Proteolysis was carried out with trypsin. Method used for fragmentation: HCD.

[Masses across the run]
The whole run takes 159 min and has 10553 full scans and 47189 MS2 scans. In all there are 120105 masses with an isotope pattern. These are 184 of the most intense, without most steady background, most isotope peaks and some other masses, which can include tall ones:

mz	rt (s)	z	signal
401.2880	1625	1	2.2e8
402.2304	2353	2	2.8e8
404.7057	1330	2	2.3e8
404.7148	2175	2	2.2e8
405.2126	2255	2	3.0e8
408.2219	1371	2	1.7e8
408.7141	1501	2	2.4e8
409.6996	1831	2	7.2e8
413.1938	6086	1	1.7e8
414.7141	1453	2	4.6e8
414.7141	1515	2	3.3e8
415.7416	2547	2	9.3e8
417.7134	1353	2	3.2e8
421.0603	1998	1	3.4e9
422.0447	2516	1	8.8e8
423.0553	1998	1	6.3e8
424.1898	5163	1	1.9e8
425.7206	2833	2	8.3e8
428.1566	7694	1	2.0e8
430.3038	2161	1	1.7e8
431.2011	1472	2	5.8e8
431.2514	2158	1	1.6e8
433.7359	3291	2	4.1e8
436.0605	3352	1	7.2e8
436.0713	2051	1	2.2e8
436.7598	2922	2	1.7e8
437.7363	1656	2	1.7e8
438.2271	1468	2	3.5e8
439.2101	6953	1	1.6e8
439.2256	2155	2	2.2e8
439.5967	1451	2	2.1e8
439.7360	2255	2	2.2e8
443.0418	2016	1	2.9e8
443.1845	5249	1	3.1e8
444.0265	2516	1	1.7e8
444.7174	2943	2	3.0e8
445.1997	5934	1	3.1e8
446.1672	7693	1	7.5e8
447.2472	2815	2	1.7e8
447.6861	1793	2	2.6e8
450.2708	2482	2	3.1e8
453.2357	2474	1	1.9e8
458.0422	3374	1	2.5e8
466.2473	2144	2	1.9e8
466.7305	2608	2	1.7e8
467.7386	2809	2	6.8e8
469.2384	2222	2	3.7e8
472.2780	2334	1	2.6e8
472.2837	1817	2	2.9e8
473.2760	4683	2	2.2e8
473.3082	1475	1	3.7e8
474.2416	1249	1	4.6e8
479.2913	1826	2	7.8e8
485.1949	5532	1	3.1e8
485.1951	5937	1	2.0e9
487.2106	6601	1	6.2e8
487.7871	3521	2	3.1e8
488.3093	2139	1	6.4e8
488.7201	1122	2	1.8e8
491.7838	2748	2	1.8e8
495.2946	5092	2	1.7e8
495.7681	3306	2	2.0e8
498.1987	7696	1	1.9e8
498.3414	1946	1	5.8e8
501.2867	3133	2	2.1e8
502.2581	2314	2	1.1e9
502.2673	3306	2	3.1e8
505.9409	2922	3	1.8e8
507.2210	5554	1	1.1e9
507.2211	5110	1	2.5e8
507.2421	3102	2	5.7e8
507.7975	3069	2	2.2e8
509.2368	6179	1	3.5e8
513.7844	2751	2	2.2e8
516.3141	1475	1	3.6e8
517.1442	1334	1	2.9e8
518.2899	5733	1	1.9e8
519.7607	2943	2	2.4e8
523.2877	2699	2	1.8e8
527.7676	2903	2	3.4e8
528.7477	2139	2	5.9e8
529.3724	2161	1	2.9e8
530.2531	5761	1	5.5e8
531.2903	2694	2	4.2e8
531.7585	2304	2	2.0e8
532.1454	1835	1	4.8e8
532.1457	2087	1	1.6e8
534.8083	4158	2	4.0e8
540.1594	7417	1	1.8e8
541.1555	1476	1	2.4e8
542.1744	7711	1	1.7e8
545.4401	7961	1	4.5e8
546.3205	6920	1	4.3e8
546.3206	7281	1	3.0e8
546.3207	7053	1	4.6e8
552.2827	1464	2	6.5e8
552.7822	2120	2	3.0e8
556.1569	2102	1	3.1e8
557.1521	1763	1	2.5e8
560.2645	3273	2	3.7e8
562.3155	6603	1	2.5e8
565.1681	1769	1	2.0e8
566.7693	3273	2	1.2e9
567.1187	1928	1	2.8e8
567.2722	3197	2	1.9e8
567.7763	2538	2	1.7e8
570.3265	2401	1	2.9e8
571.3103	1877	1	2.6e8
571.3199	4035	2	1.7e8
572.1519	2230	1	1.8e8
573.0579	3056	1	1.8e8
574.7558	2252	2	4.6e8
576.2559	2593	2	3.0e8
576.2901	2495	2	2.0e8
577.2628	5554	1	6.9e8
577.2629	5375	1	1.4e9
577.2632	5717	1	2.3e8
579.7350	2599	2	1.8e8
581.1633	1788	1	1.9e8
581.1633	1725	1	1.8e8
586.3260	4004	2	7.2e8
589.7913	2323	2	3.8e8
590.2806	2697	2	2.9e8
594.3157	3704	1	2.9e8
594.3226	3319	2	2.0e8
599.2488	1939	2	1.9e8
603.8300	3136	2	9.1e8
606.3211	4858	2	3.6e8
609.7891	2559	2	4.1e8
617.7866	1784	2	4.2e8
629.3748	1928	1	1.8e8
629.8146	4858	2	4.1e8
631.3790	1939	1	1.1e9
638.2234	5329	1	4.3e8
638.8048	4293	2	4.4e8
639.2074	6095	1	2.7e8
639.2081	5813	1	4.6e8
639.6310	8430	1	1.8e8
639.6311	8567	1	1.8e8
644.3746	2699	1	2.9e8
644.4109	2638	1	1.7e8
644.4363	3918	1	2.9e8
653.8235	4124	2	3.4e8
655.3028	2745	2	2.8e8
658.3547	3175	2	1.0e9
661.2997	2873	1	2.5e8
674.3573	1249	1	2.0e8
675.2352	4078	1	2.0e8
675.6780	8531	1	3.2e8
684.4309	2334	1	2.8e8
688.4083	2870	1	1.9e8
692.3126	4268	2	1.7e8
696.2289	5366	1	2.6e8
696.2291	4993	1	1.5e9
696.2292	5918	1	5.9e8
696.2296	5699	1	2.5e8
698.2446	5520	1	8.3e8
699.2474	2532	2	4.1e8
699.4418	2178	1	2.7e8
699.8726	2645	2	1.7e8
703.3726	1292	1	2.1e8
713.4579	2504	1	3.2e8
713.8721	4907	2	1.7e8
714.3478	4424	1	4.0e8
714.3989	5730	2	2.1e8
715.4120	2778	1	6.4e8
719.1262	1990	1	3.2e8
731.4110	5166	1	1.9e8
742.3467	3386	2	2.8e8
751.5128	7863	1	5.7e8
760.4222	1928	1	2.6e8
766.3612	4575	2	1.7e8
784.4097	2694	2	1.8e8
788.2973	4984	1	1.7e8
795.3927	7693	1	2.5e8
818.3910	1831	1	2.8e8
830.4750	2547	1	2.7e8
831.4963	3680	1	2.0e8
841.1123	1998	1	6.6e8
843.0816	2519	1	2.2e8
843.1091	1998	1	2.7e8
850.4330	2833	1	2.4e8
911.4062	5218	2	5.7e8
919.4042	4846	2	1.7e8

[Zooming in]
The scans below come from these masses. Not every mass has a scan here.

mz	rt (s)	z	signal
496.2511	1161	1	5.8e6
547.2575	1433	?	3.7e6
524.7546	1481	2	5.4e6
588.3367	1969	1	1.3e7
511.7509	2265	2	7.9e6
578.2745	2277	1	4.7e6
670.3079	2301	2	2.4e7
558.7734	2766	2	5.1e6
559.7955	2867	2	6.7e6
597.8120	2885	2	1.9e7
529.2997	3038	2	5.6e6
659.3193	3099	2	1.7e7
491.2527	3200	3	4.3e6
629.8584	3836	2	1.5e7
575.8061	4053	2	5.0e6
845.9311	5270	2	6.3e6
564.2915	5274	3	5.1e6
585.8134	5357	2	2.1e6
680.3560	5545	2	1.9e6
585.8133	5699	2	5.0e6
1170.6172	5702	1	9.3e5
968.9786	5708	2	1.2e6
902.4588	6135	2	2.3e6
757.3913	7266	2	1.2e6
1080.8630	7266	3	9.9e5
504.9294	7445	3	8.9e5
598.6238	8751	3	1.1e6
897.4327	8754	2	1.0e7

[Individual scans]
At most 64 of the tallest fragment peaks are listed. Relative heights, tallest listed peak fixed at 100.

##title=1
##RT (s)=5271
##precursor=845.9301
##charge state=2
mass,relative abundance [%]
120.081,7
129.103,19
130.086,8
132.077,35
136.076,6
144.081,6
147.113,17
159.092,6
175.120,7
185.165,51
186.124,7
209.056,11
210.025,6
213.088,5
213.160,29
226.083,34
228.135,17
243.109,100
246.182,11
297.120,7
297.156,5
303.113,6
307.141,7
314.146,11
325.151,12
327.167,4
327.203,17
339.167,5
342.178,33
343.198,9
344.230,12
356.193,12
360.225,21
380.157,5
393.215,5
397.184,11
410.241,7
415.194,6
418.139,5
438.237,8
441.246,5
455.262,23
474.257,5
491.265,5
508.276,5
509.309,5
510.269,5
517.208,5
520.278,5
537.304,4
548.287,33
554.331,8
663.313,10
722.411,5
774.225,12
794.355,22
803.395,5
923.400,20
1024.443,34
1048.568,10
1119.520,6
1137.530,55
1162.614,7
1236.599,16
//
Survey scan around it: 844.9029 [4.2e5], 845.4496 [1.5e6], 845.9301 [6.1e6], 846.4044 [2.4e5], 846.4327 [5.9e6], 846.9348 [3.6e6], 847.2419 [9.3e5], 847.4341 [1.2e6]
Best hit: VINQVLTEMDGMNVK
Match probability: 0.99
Not ruled out: none found
What each peak is: {"129.103": "y_1-H2O", "130.086": "y_1-NH3", "147.113": "y_1", "185.165": "a_2", "213.160": "b_2", "228.135": "int IN", "243.109": "int NQ", "246.182": "y_2", "303.113": "int GMN", "327.203": "b_3", "342.178": "int NQV", "343.198": "y_3-NH3", "356.193": "int INQ", "360.225": "y_3", "418.139": "int DGMN", "438.237": "b_4-NH3", "455.262": "b_4", "491.265": "y_4", "537.304": "b_5-NH3", "548.287": "y_5", "554.331": "b_5", "663.313": "y_6", "794.355": "y_7", "923.400": "y_8", "1024.443": "y_9", "1119.520": "y_10-H2O", "1137.530": "y_10", "1236.599": "y_11"}

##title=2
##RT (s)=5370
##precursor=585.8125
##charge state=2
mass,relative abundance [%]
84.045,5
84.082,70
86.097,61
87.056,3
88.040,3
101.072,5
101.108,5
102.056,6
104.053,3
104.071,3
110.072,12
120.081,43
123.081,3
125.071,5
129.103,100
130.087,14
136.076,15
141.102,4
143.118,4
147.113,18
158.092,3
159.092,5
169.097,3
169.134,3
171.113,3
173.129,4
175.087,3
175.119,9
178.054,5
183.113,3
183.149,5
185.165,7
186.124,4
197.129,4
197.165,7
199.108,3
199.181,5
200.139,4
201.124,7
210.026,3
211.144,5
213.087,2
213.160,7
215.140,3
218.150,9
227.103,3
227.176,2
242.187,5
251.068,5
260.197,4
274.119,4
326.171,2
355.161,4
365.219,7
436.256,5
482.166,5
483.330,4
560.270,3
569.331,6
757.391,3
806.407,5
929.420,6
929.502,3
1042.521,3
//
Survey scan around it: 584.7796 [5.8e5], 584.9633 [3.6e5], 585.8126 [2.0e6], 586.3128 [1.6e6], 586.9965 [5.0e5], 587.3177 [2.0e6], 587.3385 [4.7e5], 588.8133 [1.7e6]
Best hit: KLFC[Carbamidomethyl]WAAFK
Match probability: 0.75
Not ruled out: KLFC[Carbamidomethyl]WAFAK (0.25)
What each peak is, taking the likeliest candidate: {"84.082": "immonium K-NH3", "86.097": "immonium L/I", "101.108": "a_1", "120.081": "immonium F", "129.103": "y_1-H2O", "130.087": "y_1-NH3", "147.113": "y_1", "159.092": "immonium W", "242.187": "b_2", "365.219": "y_3", "436.256": "y_4", "806.407": "b_6", "1042.521": "y_8"}

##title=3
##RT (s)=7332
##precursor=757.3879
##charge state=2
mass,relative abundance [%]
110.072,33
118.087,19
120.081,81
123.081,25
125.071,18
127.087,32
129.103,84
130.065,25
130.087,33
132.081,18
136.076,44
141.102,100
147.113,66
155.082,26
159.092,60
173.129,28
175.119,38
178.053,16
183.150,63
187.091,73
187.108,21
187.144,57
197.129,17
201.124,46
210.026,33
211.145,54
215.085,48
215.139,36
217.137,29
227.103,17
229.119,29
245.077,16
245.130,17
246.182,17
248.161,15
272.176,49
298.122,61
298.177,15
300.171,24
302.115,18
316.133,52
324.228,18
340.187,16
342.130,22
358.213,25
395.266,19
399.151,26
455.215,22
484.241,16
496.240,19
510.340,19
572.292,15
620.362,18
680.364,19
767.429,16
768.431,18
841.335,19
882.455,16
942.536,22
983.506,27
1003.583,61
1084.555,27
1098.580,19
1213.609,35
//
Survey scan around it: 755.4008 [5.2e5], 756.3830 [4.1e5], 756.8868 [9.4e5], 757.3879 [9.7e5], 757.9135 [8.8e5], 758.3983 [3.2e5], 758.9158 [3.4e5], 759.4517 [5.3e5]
Best hit: IWDTTQEEHLLK as its M+1 isotope
Match probability: 0.60
Not ruled out: none found
What each peak is: {"110.072": "immonium H", "129.103": "y_1-H2O", "130.087": "y_1-NH3", "147.113": "y_1", "159.092": "immonium W", "272.176": "a_2", "300.171": "b_2", "510.340": "y_4", "768.431": "y_6", "1098.580": "y_9", "1213.609": "y_10"}

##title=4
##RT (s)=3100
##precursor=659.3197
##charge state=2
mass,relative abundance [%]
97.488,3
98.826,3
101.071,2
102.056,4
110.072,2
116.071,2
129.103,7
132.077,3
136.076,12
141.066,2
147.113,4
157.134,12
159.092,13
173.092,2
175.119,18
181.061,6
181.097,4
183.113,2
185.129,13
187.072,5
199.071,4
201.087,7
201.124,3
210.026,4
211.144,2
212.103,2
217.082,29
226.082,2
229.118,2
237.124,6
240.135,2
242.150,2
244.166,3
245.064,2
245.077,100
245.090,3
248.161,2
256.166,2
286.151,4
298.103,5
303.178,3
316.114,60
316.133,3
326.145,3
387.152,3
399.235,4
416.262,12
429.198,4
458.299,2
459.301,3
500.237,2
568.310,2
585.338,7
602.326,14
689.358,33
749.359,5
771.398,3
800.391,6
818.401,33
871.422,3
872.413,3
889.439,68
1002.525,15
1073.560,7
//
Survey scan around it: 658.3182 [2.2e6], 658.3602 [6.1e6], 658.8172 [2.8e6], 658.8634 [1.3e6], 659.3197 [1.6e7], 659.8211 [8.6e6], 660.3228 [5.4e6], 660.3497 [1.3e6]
Best hit: DEALAESGELQR
Match probability: 0.99
Not ruled out: none found
What each peak is: {"101.071": "immonium Q", "102.056": "immonium E", "157.134": "int AL-CO", "173.092": "int EA-CO", "175.119": "y_1", "185.129": "int AL", "187.072": "int GE", "201.087": "int EA", "217.082": "a_2", "242.150": "int LQ", "245.077": "b_2", "256.166": "int ALA", "286.151": "y_2-NH3", "298.103": "b_3-H2O", "303.178": "y_2", "316.114": "b_3", "399.235": "y_3-NH3", "416.262": "y_3", "429.198": "b_4", "500.237": "b_5", "602.326": "y_5", "689.358": "y_6", "800.391": "y_7-H2O", "818.401": "y_7", "871.422": "y_8-H2O", "872.413": "y_8-NH3", "889.439": "y_8", "1002.525": "y_9", "1073.560": "y_10"}

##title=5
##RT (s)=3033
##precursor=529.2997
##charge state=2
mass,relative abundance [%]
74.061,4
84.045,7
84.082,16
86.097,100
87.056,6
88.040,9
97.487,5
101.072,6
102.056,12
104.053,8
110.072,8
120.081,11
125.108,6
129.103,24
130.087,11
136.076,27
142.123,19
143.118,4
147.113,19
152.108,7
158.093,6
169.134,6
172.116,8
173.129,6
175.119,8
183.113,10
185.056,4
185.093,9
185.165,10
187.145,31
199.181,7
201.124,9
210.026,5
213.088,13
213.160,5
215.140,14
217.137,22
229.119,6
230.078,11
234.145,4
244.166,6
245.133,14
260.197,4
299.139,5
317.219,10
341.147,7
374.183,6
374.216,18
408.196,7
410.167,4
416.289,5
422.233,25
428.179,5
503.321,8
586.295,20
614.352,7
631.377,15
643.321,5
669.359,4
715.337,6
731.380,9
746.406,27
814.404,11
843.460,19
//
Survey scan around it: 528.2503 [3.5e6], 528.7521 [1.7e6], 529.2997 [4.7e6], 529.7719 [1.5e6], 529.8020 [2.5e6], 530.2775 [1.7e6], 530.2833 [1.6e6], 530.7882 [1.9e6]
Best hit: LTPDQSVGLK
Match probability: 0.99
Not ruled out: none found
What each peak is: {"74.061": "immonium T", "84.045": "immonium Q-NH3", "84.082": "immonium K-NH3", "86.097": "immonium L/I", "88.040": "immonium D", "101.072": "immonium Q", "129.103": "y_1-H2O", "130.087": "y_1-NH3", "147.113": "y_1", "187.145": "a_2", "215.140": "b_2", "260.197": "y_2", "317.219": "y_3", "341.147": "int PDQ", "416.289": "y_4", "422.233": "y_8++", "428.179": "int PDQS", "503.321": "y_5", "614.352": "y_6-NH3", "631.377": "y_6", "746.406": "y_7", "843.460": "y_8"}

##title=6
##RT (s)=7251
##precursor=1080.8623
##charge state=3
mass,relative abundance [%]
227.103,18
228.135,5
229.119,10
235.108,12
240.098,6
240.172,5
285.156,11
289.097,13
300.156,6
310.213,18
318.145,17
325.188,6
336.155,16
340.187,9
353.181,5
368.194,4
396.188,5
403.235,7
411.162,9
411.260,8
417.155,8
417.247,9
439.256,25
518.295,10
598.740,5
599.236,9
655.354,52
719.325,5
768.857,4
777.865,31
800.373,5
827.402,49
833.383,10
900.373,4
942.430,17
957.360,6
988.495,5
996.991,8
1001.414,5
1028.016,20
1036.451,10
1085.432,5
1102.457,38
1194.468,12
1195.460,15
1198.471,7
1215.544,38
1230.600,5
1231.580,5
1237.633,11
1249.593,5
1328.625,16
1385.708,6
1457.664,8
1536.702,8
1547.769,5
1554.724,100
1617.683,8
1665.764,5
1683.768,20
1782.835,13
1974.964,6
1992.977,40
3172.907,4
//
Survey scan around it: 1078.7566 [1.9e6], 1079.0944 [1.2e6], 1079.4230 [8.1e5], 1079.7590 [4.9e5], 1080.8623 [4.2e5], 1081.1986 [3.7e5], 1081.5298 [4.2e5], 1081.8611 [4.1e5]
Best hit: YATIC[Carbamidomethyl]QQNGLVPIVEPEILC[Carbamidomethyl]DGDHSLE[Methyl]R
Match probability: 0.65
Not ruled out: none found
What each peak is: {"227.103": "int EP", "229.119": "int VE", "235.108": "b_2", "285.156": "int NGL", "289.097": "int C[Carbamidomethyl]Q", "310.213": "int LVP", "318.145": "b_3-H2O", "336.155": "b_3", "340.187": "int PEI", "417.155": "int C[Carbamidomethyl]QQ", "439.256": "int PIVE", "518.295": "y_4", "655.354": "y_5", "719.325": "b_6-H2O", "768.857": "y_13-H2O++", "777.865": "y_13++", "827.402": "y_7", "833.383": "y_14-H2O++", "942.430": "y_8", "996.991": "y_17++", "1036.451": "b_9", "1085.432": "y_9-NH3", "1102.457": "y_9", "1215.544": "y_10", "1230.600": "b_11-H2O", "1231.580": "b_11-NH3", "1328.625": "y_11", "1457.664": "y_12", "1536.702": "y_13-H2O", "1554.724": "y_13", "1665.764": "y_14-H2O", "1683.768": "y_14", "1782.835": "y_15", "1974.964": "y_17-H2O", "1992.977": "y_17"}

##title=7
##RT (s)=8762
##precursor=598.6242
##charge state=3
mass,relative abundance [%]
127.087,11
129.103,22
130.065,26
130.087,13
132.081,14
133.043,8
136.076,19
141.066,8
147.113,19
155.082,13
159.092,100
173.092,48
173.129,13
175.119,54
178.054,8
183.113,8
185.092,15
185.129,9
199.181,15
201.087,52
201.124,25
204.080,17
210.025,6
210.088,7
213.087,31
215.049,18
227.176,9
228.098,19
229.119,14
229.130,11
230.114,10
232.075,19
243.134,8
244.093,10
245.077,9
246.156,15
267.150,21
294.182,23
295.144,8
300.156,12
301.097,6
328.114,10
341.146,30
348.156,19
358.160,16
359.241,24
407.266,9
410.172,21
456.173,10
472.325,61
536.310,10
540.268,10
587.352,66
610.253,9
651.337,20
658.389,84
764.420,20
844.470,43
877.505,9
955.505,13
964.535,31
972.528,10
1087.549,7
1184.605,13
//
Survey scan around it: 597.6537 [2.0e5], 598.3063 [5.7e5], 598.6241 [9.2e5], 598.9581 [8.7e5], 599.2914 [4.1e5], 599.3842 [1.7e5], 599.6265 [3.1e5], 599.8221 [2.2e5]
Best hit: AEFFN[Deamidated]PDQWADLLAR
Match probability: 0.98
Not ruled out: none found
What each peak is: {"159.092": "immonium W", "173.092": "a_2", "175.119": "y_1", "185.092": "int N[Deamidated]P-CO", "185.129": "int LA", "199.181": "int LL-CO", "201.087": "b_2", "201.124": "int DL-CO", "213.087": "int N[Deamidated]P", "227.176": "int LL", "229.119": "int DL", "229.130": "y_2-NH3", "244.093": "int DQ", "246.156": "y_2", "267.150": "int FF-CO", "294.182": "y_5++", "295.144": "int FF", "300.156": "int ADL", "328.114": "int N[Deamidated]PD", "341.146": "int PDQ", "348.156": "b_3", "359.241": "y_3", "410.172": "int FFN[Deamidated]", "456.173": "int N[Deamidated]PDQ", "472.325": "y_4", "587.352": "y_5", "610.253": "b_5", "658.389": "y_6", "844.470": "y_7", "955.505": "y_8-NH3", "972.528": "y_8", "1087.549": "y_9", "1184.605": "y_10"}

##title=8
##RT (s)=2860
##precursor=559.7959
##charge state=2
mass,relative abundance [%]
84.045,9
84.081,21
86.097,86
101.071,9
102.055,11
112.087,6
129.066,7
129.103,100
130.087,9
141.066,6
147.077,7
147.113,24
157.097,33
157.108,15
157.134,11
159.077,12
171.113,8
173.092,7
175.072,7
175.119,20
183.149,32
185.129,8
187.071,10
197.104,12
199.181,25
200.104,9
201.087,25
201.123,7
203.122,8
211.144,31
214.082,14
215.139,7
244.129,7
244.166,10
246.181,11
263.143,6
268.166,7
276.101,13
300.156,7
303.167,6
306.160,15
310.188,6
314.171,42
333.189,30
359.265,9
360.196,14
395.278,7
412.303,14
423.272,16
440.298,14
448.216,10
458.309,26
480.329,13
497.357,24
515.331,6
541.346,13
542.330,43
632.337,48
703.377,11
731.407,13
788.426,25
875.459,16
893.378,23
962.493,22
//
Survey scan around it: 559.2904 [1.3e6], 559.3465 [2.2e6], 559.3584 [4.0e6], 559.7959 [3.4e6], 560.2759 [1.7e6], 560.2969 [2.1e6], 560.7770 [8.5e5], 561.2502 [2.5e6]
Best hit: GVSSGVALDSAR
Match probability: 0.99
Not ruled out: none found
What each peak is: {"86.097": "immonium L/I", "112.087": "immonium R-NH3", "129.103": "a_2", "157.097": "b_2", "157.108": "y_1-H2O", "175.119": "y_1", "244.129": "b_3", "300.156": "int ALD", "333.189": "y_3", "448.216": "y_4", "632.337": "y_6", "731.407": "y_7", "788.426": "y_8", "875.459": "y_9", "962.493": "y_10"}

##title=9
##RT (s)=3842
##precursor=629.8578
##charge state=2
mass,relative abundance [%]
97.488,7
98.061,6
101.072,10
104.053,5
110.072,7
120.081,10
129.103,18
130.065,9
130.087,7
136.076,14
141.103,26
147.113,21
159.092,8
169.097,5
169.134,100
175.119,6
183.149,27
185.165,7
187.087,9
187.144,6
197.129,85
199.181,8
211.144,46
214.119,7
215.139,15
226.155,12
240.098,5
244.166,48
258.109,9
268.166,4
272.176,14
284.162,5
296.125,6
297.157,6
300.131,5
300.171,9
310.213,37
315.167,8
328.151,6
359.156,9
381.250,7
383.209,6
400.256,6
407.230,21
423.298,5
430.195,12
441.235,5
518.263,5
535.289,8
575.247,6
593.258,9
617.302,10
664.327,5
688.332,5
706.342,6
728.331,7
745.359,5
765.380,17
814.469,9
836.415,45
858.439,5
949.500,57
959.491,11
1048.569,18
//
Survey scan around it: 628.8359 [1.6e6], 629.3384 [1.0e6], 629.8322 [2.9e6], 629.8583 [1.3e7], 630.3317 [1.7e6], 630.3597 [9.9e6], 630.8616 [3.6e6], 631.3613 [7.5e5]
Best hit: IPVIATEQYPK
Match probability: 0.99
Not ruled out: none found
What each peak is: {"101.072": "immonium Q", "129.103": "y_1-H2O", "130.087": "y_1-NH3", "136.076": "immonium Y", "147.113": "y_1", "169.134": "int PV-CO", "183.149": "a_2", "197.129": "int PV", "211.144": "b_2", "226.155": "y_2-H2O", "240.098": "int EQ-H2O", "244.166": "y_2", "258.109": "int EQ", "310.213": "b_3", "359.156": "int TEQ", "381.250": "int PVIA", "407.230": "y_3", "423.298": "b_4", "430.195": "int ATEQ", "518.263": "y_4-NH3", "535.289": "y_4", "664.327": "y_5", "765.380": "y_6", "836.415": "y_7", "949.500": "y_8", "1048.569": "y_9"}

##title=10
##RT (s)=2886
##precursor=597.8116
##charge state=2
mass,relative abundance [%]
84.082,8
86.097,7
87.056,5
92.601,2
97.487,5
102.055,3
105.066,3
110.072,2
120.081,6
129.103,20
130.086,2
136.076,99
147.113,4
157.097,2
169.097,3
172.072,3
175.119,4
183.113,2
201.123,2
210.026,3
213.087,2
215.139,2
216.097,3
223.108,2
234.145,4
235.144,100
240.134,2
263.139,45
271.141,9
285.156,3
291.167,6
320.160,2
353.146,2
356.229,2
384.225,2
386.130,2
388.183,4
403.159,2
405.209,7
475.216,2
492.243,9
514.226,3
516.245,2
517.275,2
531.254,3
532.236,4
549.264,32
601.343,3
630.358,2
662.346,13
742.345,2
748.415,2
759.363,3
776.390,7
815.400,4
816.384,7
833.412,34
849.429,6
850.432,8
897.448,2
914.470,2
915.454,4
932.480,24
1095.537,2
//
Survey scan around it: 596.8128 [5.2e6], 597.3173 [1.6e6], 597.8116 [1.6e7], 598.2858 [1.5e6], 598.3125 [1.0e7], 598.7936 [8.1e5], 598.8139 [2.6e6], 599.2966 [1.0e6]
Best hit: VYVGNLGSNGSK
Match probability: 0.99
Not ruled out: none found
What each peak is: {"84.082": "immonium K-NH3", "86.097": "immonium L/I", "87.056": "immonium N", "129.103": "y_1-H2O", "130.086": "y_1-NH3", "136.076": "immonium Y", "147.113": "y_1", "157.097": "int VG", "172.072": "int GN", "234.145": "y_2", "235.144": "a_2", "263.139": "b_2", "271.141": "int VGN", "285.156": "int GNL", "291.167": "y_3", "320.160": "int YVG", "384.225": "int VGNL", "388.183": "y_4-NH3", "405.209": "y_4", "475.216": "y_5-NH3", "492.243": "y_5", "516.245": "b_5-NH3", "531.254": "y_6-H2O", "532.236": "y_6-NH3", "549.264": "y_6", "662.346": "y_7", "759.363": "y_8-NH3", "776.390": "y_8", "815.400": "y_9-H2O", "816.384": "y_9-NH3", "833.412": "y_9", "914.470": "y_10-H2O", "915.454": "y_10-NH3", "932.480": "y_10", "1095.537": "y_11"}

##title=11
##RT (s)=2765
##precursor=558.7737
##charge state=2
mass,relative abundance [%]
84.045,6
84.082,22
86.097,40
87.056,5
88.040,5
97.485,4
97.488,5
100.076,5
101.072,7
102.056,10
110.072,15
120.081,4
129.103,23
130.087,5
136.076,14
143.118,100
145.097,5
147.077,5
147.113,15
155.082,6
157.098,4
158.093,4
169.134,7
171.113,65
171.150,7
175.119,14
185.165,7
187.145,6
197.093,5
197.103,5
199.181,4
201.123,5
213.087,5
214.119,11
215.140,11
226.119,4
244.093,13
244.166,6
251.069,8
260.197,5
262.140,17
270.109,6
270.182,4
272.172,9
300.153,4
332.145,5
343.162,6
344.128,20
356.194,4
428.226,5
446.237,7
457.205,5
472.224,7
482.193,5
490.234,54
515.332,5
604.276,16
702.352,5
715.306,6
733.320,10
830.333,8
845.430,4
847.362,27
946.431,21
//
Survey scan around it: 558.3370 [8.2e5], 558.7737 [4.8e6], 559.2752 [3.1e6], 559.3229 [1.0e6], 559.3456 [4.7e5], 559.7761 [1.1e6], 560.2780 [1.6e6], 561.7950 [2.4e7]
Best hit: AVVNENPMDK
Match probability: 0.99
Not ruled out: none found
What each peak is: {"84.045": "immonium E-H2O", "84.082": "immonium K-NH3", "87.056": "immonium N", "88.040": "immonium D", "102.056": "immonium E", "129.103": "y_1-H2O", "130.087": "y_1-NH3", "143.118": "a_2", "147.113": "y_1", "171.113": "b_2", "214.119": "int VN", "244.093": "int NE", "262.140": "y_2", "270.182": "b_3", "343.162": "int VNE", "344.128": "int PMD", "457.205": "int VNEN", "472.224": "y_4-H2O", "490.234": "y_4", "604.276": "y_5", "715.306": "y_6-H2O", "733.320": "y_6", "830.333": "y_7-NH3", "847.362": "y_7", "946.431": "y_8"}

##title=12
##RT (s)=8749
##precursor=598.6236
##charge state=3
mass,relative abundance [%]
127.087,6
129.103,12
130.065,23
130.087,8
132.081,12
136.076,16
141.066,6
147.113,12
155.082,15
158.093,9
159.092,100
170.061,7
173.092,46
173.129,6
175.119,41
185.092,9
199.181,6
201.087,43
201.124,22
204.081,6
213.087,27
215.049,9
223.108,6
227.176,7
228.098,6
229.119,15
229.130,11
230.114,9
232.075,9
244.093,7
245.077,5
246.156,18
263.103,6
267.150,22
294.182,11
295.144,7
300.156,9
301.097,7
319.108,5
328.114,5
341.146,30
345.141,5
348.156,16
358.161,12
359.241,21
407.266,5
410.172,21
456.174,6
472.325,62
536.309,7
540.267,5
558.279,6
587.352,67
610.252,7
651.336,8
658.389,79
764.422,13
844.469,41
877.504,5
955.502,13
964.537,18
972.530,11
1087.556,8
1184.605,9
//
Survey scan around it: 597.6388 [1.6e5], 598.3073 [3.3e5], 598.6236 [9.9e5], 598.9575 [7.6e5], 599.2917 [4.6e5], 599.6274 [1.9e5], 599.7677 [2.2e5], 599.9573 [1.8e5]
The same precursor as scan 7 and at about the same time. The peaks in common include scan 7's y_4, y_5, y_5++, y_6, y_7, y_8, y_9 and y_10.
Best hit: AEFFN[Deamidated]PDQWADLLAR
Match probability: 0.90
Not ruled out: none found
What each peak is: {"158.093": "y_1-NH3", "159.092": "immonium W", "173.092": "a_2", "175.119": "y_1", "185.092": "int N[Deamidated]P-CO", "199.181": "int LL-CO", "201.087": "b_2", "201.124": "int DL-CO", "213.087": "int N[Deamidated]P", "227.176": "int LL", "229.119": "int DL", "229.130": "y_2-NH3", "244.093": "int DQ", "246.156": "y_2", "263.103": "int FN[Deamidated]", "267.150": "int FF-CO", "294.182": "y_5++", "295.144": "int FF", "300.156": "int ADL", "328.114": "int N[Deamidated]PD", "341.146": "int PDQ", "348.156": "b_3", "359.241": "y_3", "410.172": "int FFN[Deamidated]", "456.174": "int N[Deamidated]PDQ", "472.325": "y_4", "587.352": "y_5", "610.252": "b_5", "658.389": "y_6", "844.469": "y_7", "955.502": "y_8-NH3", "972.530": "y_8", "1087.556": "y_9", "1184.605": "y_10"}

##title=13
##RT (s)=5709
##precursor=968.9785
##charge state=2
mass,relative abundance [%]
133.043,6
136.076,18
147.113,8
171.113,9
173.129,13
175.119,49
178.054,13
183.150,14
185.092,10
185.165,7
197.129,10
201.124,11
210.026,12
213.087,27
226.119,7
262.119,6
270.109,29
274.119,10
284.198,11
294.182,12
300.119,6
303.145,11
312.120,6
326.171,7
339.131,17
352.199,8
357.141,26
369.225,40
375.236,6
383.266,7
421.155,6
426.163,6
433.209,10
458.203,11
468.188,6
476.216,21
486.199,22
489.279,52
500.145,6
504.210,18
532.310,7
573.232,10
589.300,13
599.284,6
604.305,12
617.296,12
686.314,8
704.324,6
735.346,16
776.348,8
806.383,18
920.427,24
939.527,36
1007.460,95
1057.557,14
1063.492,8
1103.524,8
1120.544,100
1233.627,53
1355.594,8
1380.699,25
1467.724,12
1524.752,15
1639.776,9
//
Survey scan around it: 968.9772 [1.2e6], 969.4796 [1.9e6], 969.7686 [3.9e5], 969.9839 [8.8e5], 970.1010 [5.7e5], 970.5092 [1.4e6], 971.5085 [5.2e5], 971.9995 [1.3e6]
Best hit: LSPDGSFILSNAMDNTVR
Match probability: 0.99
Not ruled out: none found
What each peak is: {"173.129": "a_2", "175.119": "y_1", "185.092": "int SP", "201.124": "b_2", "213.087": "int PD", "270.109": "int PDG", "300.119": "int SPD", "357.141": "int SPDG", "375.236": "y_3", "489.279": "y_4", "504.210": "int PDGSF", "604.305": "y_5", "617.296": "int PDGSFI", "686.314": "b_7-H2O", "704.324": "b_7", "735.346": "y_6", "806.383": "y_7", "920.427": "y_8", "1007.460": "y_9", "1103.524": "y_10-NH3", "1120.544": "y_10", "1233.627": "y_11", "1380.699": "y_12", "1467.724": "y_13", "1524.752": "y_14", "1639.776": "y_15"}

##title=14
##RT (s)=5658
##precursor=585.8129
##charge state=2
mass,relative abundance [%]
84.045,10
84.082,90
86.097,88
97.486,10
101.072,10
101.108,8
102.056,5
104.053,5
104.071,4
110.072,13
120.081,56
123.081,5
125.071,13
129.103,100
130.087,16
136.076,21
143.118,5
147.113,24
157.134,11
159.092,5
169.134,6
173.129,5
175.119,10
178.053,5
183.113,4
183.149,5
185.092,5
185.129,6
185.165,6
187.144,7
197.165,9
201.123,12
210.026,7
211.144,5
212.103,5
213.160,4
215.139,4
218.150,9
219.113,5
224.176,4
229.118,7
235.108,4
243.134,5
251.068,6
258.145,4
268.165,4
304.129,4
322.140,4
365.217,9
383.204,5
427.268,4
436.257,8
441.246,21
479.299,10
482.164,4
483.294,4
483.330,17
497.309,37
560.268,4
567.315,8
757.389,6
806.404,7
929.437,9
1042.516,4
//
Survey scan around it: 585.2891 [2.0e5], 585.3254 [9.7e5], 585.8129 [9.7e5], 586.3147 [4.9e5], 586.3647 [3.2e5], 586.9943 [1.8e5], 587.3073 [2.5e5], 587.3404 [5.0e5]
Best hit: KLFC[Carbamidomethyl]WAAFK
Match probability: 0.95
Not ruled out: none found
What each peak is: {"84.082": "immonium K-NH3", "86.097": "immonium L/I", "101.108": "a_1", "120.081": "immonium F", "129.103": "y_1-H2O", "130.087": "y_1-NH3", "147.113": "y_1", "159.092": "immonium W", "224.176": "b_2-H2O", "365.217": "y_3", "436.257": "y_4", "806.404": "b_6", "929.437": "y_7", "1042.516": "y_8"}

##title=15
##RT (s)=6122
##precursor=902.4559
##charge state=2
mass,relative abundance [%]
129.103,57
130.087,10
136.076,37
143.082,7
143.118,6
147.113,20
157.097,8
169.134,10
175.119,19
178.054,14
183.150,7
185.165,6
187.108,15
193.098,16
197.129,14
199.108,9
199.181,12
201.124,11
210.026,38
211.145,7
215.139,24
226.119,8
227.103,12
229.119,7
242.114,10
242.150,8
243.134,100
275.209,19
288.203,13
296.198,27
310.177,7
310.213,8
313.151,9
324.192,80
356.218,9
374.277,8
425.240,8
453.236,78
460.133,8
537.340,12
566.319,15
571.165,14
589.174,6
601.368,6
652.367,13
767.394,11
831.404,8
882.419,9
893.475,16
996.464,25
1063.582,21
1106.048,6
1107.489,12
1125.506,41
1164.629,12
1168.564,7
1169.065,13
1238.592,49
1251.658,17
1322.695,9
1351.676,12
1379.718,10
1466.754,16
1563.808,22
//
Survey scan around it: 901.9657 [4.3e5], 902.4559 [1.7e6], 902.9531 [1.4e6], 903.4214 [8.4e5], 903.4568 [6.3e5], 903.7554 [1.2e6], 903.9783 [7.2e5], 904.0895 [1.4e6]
Best hit: [Gln->pyro-Glu]-QVIEILENDDDYVKK
Match probability: 0.99
Not ruled out: none found
What each peak is: {"129.103": "y_1-H2O", "130.087": "y_1-NH3", "136.076": "immonium Y", "147.113": "y_1", "193.098": "b_2-H2O", "215.139": "int IE-CO", "243.134": "int IE", "275.209": "y_2", "296.198": "a_3", "324.192": "b_3", "356.218": "int IEI", "374.277": "y_3", "425.240": "a_4", "453.236": "b_4", "460.133": "int NDDD", "537.340": "y_4", "566.319": "b_5", "652.367": "y_5", "767.394": "y_6", "882.419": "y_7", "996.464": "y_8", "1107.489": "y_9-H2O", "1125.506": "y_9", "1238.592": "y_10", "1351.676": "y_11"}

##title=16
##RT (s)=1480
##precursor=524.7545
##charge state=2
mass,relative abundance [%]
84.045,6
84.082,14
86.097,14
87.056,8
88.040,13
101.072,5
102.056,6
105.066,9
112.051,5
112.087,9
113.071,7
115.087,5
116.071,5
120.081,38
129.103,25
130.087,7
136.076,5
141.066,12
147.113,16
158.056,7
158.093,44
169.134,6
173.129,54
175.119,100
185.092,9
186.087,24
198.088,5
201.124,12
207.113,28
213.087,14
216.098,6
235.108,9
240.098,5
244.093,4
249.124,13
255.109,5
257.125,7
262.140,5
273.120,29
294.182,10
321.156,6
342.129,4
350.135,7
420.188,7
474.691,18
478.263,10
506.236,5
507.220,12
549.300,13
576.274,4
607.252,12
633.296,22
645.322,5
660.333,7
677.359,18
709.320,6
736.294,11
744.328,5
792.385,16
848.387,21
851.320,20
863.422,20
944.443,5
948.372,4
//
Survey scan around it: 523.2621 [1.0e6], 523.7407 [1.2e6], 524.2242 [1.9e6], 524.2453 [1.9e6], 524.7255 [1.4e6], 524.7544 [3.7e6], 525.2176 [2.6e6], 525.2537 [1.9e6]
Best hit: NAADQATTTR
Match probability: 0.99
Not ruled out: none found
What each peak is: {"84.045": "immonium Q-NH3", "87.056": "a_1", "88.040": "immonium D", "101.072": "immonium Q", "112.087": "immonium R-NH3", "158.093": "a_2", "175.119": "y_1", "186.087": "b_2", "240.098": "b_3-NH3", "257.125": "b_3", "478.263": "y_4", "549.300": "y_5", "660.333": "y_6-NH3", "677.359": "y_6", "792.385": "y_7", "863.422": "y_8"}

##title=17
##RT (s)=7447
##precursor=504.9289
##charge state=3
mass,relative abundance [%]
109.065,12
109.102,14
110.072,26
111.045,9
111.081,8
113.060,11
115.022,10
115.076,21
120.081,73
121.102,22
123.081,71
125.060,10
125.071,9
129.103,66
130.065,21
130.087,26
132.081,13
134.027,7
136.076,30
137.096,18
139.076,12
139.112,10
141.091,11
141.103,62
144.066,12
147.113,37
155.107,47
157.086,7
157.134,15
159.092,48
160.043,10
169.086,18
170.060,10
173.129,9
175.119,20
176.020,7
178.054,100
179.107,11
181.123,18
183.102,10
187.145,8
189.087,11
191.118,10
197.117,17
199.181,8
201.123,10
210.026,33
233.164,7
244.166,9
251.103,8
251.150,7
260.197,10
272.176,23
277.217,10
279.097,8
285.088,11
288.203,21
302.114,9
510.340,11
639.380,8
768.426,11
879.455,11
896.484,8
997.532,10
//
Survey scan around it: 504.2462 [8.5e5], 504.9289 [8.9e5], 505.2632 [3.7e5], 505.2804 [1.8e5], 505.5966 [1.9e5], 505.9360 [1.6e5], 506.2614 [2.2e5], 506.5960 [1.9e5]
Best hit: IWDTTQEEHLLK
Match probability: 0.99
Not ruled out: none found
What each peak is: {"110.072": "immonium H", "129.103": "y_1-H2O", "130.087": "y_1-NH3", "147.113": "y_1", "159.092": "immonium W", "187.145": "y_3++", "260.197": "y_2", "272.176": "a_2", "510.340": "y_4", "639.380": "y_5", "768.426": "y_6", "879.455": "y_7-NH3", "896.484": "y_7", "997.532": "y_8"}

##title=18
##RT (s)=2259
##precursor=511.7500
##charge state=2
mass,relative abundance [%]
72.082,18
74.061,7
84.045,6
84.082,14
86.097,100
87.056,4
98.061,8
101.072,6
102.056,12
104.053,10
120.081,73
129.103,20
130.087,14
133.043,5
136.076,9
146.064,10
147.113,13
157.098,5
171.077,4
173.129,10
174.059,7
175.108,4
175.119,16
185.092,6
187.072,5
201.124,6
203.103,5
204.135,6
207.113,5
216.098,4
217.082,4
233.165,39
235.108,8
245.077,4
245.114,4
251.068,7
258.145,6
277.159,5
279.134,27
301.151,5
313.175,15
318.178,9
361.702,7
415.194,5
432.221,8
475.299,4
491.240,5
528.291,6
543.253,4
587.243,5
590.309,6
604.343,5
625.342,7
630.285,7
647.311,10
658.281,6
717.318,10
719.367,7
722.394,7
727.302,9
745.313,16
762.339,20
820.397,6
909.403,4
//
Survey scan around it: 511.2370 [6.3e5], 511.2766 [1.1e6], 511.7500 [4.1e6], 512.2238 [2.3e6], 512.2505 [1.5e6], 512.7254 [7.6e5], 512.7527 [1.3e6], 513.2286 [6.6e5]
Best hit: LFDSQNNGK
Match probability: 0.99
Not ruled out: none found
What each peak is: {"84.045": "immonium Q-NH3", "84.082": "immonium K-NH3", "86.097": "immonium L/I", "87.056": "immonium N", "101.072": "immonium Q", "120.081": "immonium F", "129.103": "y_1-H2O", "130.087": "y_1-NH3", "147.113": "y_1", "204.135": "y_2", "216.098": "int SQ", "233.165": "a_2", "301.151": "y_3-NH3", "318.178": "y_3", "415.194": "y_4-NH3", "432.221": "y_4", "543.253": "y_5-NH3", "630.285": "y_6-NH3", "647.311": "y_6", "745.313": "y_7-NH3", "762.339": "y_7", "909.403": "y_8"}

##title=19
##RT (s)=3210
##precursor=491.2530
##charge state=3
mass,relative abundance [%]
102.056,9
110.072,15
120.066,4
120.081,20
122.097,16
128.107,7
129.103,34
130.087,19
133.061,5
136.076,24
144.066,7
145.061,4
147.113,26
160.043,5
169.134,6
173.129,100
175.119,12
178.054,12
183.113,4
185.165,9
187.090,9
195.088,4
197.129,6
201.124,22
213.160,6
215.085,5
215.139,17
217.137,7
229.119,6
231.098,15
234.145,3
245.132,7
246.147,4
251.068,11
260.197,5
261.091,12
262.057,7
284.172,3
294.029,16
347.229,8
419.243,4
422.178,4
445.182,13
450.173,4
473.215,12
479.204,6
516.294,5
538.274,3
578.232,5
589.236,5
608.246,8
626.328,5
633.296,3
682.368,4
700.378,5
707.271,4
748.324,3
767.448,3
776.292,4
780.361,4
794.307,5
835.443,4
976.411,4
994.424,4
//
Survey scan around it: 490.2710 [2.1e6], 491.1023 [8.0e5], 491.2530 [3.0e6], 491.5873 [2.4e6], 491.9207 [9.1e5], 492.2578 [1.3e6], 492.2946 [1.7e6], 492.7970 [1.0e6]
Best hit: TVEGSGHQESISIK
Match probability: 0.90
Not ruled out: none found
What each peak is: {"102.056": "immonium E", "110.072": "immonium H", "129.103": "y_1-H2O", "130.087": "y_1-NH3", "147.113": "y_1", "173.129": "a_2", "183.113": "b_2-H2O", "201.124": "b_2", "260.197": "y_2", "347.229": "y_3", "994.424": "b_10-H2O"}

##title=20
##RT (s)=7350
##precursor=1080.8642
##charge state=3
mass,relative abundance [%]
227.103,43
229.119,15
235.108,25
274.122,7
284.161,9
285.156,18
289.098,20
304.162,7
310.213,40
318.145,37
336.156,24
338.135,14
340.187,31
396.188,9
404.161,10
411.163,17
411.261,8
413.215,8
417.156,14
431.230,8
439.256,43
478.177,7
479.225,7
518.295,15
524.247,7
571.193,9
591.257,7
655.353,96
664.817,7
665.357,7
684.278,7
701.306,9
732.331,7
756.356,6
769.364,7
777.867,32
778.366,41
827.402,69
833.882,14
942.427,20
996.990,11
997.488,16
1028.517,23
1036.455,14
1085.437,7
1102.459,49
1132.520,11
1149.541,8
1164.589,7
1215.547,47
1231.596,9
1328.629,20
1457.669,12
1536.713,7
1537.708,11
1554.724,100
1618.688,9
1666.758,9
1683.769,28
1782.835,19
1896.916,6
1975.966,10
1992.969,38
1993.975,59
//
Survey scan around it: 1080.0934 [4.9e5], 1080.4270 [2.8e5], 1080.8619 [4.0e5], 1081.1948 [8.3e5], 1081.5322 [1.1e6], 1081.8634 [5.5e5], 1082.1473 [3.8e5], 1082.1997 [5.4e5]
Best hit: YATIC[Carbamidomethyl]QQNGLVPIVEPEILC[Carbamidomethyl]DGDHSLE[Methyl]R
Match probability: 0.65
Not ruled out: none found
What each peak is: {"227.103": "int EP", "229.119": "int VE", "235.108": "b_2", "274.122": "int IC[Carbamidomethyl]", "285.156": "int NGL", "289.098": "int C[Carbamidomethyl]Q", "310.213": "int LVP", "318.145": "b_3-H2O", "336.156": "b_3", "340.187": "int PEI", "413.215": "int QNGL", "417.156": "int C[Carbamidomethyl]QQ", "431.230": "b_4-H2O", "439.256": "int PIVE", "518.295": "y_4", "591.257": "b_5-H2O", "655.353": "y_5", "664.817": "y_11++", "777.867": "y_13++", "778.366": "y_13++ isotope", "827.402": "y_7", "833.882": "y_14-NH3++", "942.427": "y_8", "996.990": "y_17++", "997.488": "y_17++ isotope", "1036.455": "b_9", "1085.437": "y_9-NH3", "1102.459": "y_9", "1132.520": "b_10-NH3", "1149.541": "b_10", "1215.547": "y_10", "1328.629": "y_11", "1457.669": "y_12", "1536.713": "y_13-H2O", "1537.708": "y_13-NH3", "1554.724": "y_13", "1683.769": "y_14", "1782.835": "y_15", "1992.969": "y_17", "1993.975": "y_17 isotope"}

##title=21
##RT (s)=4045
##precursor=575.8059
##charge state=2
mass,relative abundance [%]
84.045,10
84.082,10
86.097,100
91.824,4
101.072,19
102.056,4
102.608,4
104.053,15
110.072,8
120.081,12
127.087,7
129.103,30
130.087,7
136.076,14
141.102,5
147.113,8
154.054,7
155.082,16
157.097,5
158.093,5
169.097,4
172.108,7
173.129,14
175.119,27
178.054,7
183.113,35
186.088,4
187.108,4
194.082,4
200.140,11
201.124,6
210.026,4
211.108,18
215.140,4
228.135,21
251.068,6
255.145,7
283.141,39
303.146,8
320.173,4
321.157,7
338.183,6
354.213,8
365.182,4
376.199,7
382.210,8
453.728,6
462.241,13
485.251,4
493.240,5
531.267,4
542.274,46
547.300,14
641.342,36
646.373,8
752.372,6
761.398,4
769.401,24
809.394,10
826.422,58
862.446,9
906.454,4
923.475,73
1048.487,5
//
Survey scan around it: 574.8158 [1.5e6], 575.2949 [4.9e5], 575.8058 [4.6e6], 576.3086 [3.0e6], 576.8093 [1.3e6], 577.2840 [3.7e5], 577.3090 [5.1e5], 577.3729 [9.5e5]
Best hit: LNPGQVGFYR
Match probability: 0.99
Not ruled out: none found
What each peak is: {"84.045": "immonium Q-NH3", "86.097": "immonium L/I", "101.072": "immonium Q", "120.081": "immonium F", "127.087": "int PG-CO", "129.103": "int VG-CO", "136.076": "immonium Y", "155.082": "int PG", "157.097": "int VG", "158.093": "y_1-NH3", "175.119": "y_1", "186.088": "int GQ", "200.140": "a_2", "211.108": "b_2-NH3", "228.135": "b_2", "283.141": "int PGQ", "320.173": "y_2-H2O", "321.157": "y_2-NH3", "338.183": "y_2", "354.213": "a_4", "365.182": "b_4-NH3", "382.210": "b_4", "453.728": "y_8-NH3++", "462.241": "y_8++", "485.251": "y_3", "493.240": "b_5-NH3", "542.274": "y_4", "641.342": "y_5", "752.372": "y_6-NH3", "769.401": "y_6", "809.394": "y_7-NH3", "826.422": "y_7", "906.454": "y_8-NH3", "923.475": "y_8"}

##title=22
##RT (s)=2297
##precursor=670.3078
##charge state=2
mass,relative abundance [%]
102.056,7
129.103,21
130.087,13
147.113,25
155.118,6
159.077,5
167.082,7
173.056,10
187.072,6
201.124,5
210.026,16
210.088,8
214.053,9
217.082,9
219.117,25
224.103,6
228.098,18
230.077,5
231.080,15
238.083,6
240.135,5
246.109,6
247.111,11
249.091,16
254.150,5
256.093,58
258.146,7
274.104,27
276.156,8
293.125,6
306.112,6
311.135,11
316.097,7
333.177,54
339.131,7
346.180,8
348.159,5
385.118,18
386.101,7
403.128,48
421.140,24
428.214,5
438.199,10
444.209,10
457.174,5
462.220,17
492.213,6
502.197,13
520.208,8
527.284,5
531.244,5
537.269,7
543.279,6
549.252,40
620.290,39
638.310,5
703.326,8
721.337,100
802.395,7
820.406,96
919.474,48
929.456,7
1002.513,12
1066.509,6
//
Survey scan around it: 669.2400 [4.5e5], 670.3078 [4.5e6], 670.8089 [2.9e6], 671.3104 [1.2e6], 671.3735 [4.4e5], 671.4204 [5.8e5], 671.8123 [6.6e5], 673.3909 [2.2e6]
Best hit: none found

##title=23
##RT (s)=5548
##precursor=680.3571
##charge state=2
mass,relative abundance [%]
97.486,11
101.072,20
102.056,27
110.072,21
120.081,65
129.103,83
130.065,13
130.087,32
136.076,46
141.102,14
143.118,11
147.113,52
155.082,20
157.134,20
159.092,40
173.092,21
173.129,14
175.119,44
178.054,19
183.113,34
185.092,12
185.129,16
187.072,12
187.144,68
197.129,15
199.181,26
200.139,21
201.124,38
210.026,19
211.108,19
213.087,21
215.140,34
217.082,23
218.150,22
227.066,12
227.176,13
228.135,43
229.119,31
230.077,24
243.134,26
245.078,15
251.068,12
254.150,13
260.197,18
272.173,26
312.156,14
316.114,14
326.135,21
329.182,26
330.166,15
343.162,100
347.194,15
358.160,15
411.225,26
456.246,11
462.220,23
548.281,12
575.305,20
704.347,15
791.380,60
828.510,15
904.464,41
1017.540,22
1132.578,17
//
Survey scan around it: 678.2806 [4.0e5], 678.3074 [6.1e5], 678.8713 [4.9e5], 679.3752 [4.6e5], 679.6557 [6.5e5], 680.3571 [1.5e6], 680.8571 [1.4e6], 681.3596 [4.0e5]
Best hit: INDLLSELDAEK
Match probability: 0.90
Not ruled out: INDLLSELDEAK (0.10)
What each peak is, taking the likeliest candidate: {"102.056": "immonium E", "129.103": "y_1-H2O", "130.087": "y_1-NH3", "147.113": "y_1", "200.139": "a_2", "211.108": "b_2-NH3", "228.135": "b_2", "316.114": "int DAE", "326.135": "b_3-NH3", "329.182": "y_3-H2O", "330.166": "y_3-NH3", "343.162": "b_3", "347.194": "y_3", "358.160": "int ELD", "456.246": "b_4", "462.220": "y_4", "575.305": "y_5", "704.347": "y_6", "791.380": "y_7", "904.464": "y_8", "1017.540": "y_9", "1132.578": "y_10"}

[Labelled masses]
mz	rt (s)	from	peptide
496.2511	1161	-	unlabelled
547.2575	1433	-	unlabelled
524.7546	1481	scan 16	NAADQATTTR
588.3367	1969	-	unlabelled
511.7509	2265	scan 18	LFDSQNNGK
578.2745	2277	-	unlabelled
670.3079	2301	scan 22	unlabelled
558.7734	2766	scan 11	AVVNENPMDK
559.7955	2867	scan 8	GVSSGVALDSAR
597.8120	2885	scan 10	VYVGNLGSNGSK
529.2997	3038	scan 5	LTPDQSVGLK
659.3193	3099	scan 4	DEALAESGELQR
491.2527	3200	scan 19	TVEGSGHQESISIK
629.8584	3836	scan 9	IPVIATEQYPK
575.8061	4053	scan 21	LNPGQVGFYR
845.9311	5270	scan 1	VINQVLTEMDGMNVK
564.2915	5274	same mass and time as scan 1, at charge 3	VINQVLTEMDGMNVK
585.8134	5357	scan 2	KLFC[Carbamidomethyl]WAAFK (uncertain)
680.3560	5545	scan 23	INDLLSELDAEK
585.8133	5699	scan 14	KLFC[Carbamidomethyl]WAAFK
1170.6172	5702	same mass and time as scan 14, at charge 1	KLFC[Carbamidomethyl]WAAFK
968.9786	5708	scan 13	LSPDGSFILSNAMDNTVR
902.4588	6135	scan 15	[Gln->pyro-Glu]-QVIEILENDDDYVKK
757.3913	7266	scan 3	IWDTTQEEHLLK as its M+1 isotope (uncertain)
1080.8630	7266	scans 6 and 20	YATIC[Carbamidomethyl]QQNGLVPIVEPEILC[Carbamidomethyl]DGDHSLE[Methyl]R (uncertain)
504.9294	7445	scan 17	IWDTTQEEHLLK
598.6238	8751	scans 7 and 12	AEFFN[Deamidated]PDQWADLLAR
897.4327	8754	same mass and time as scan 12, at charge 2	AEFFN[Deamidated]PDQWADLLAR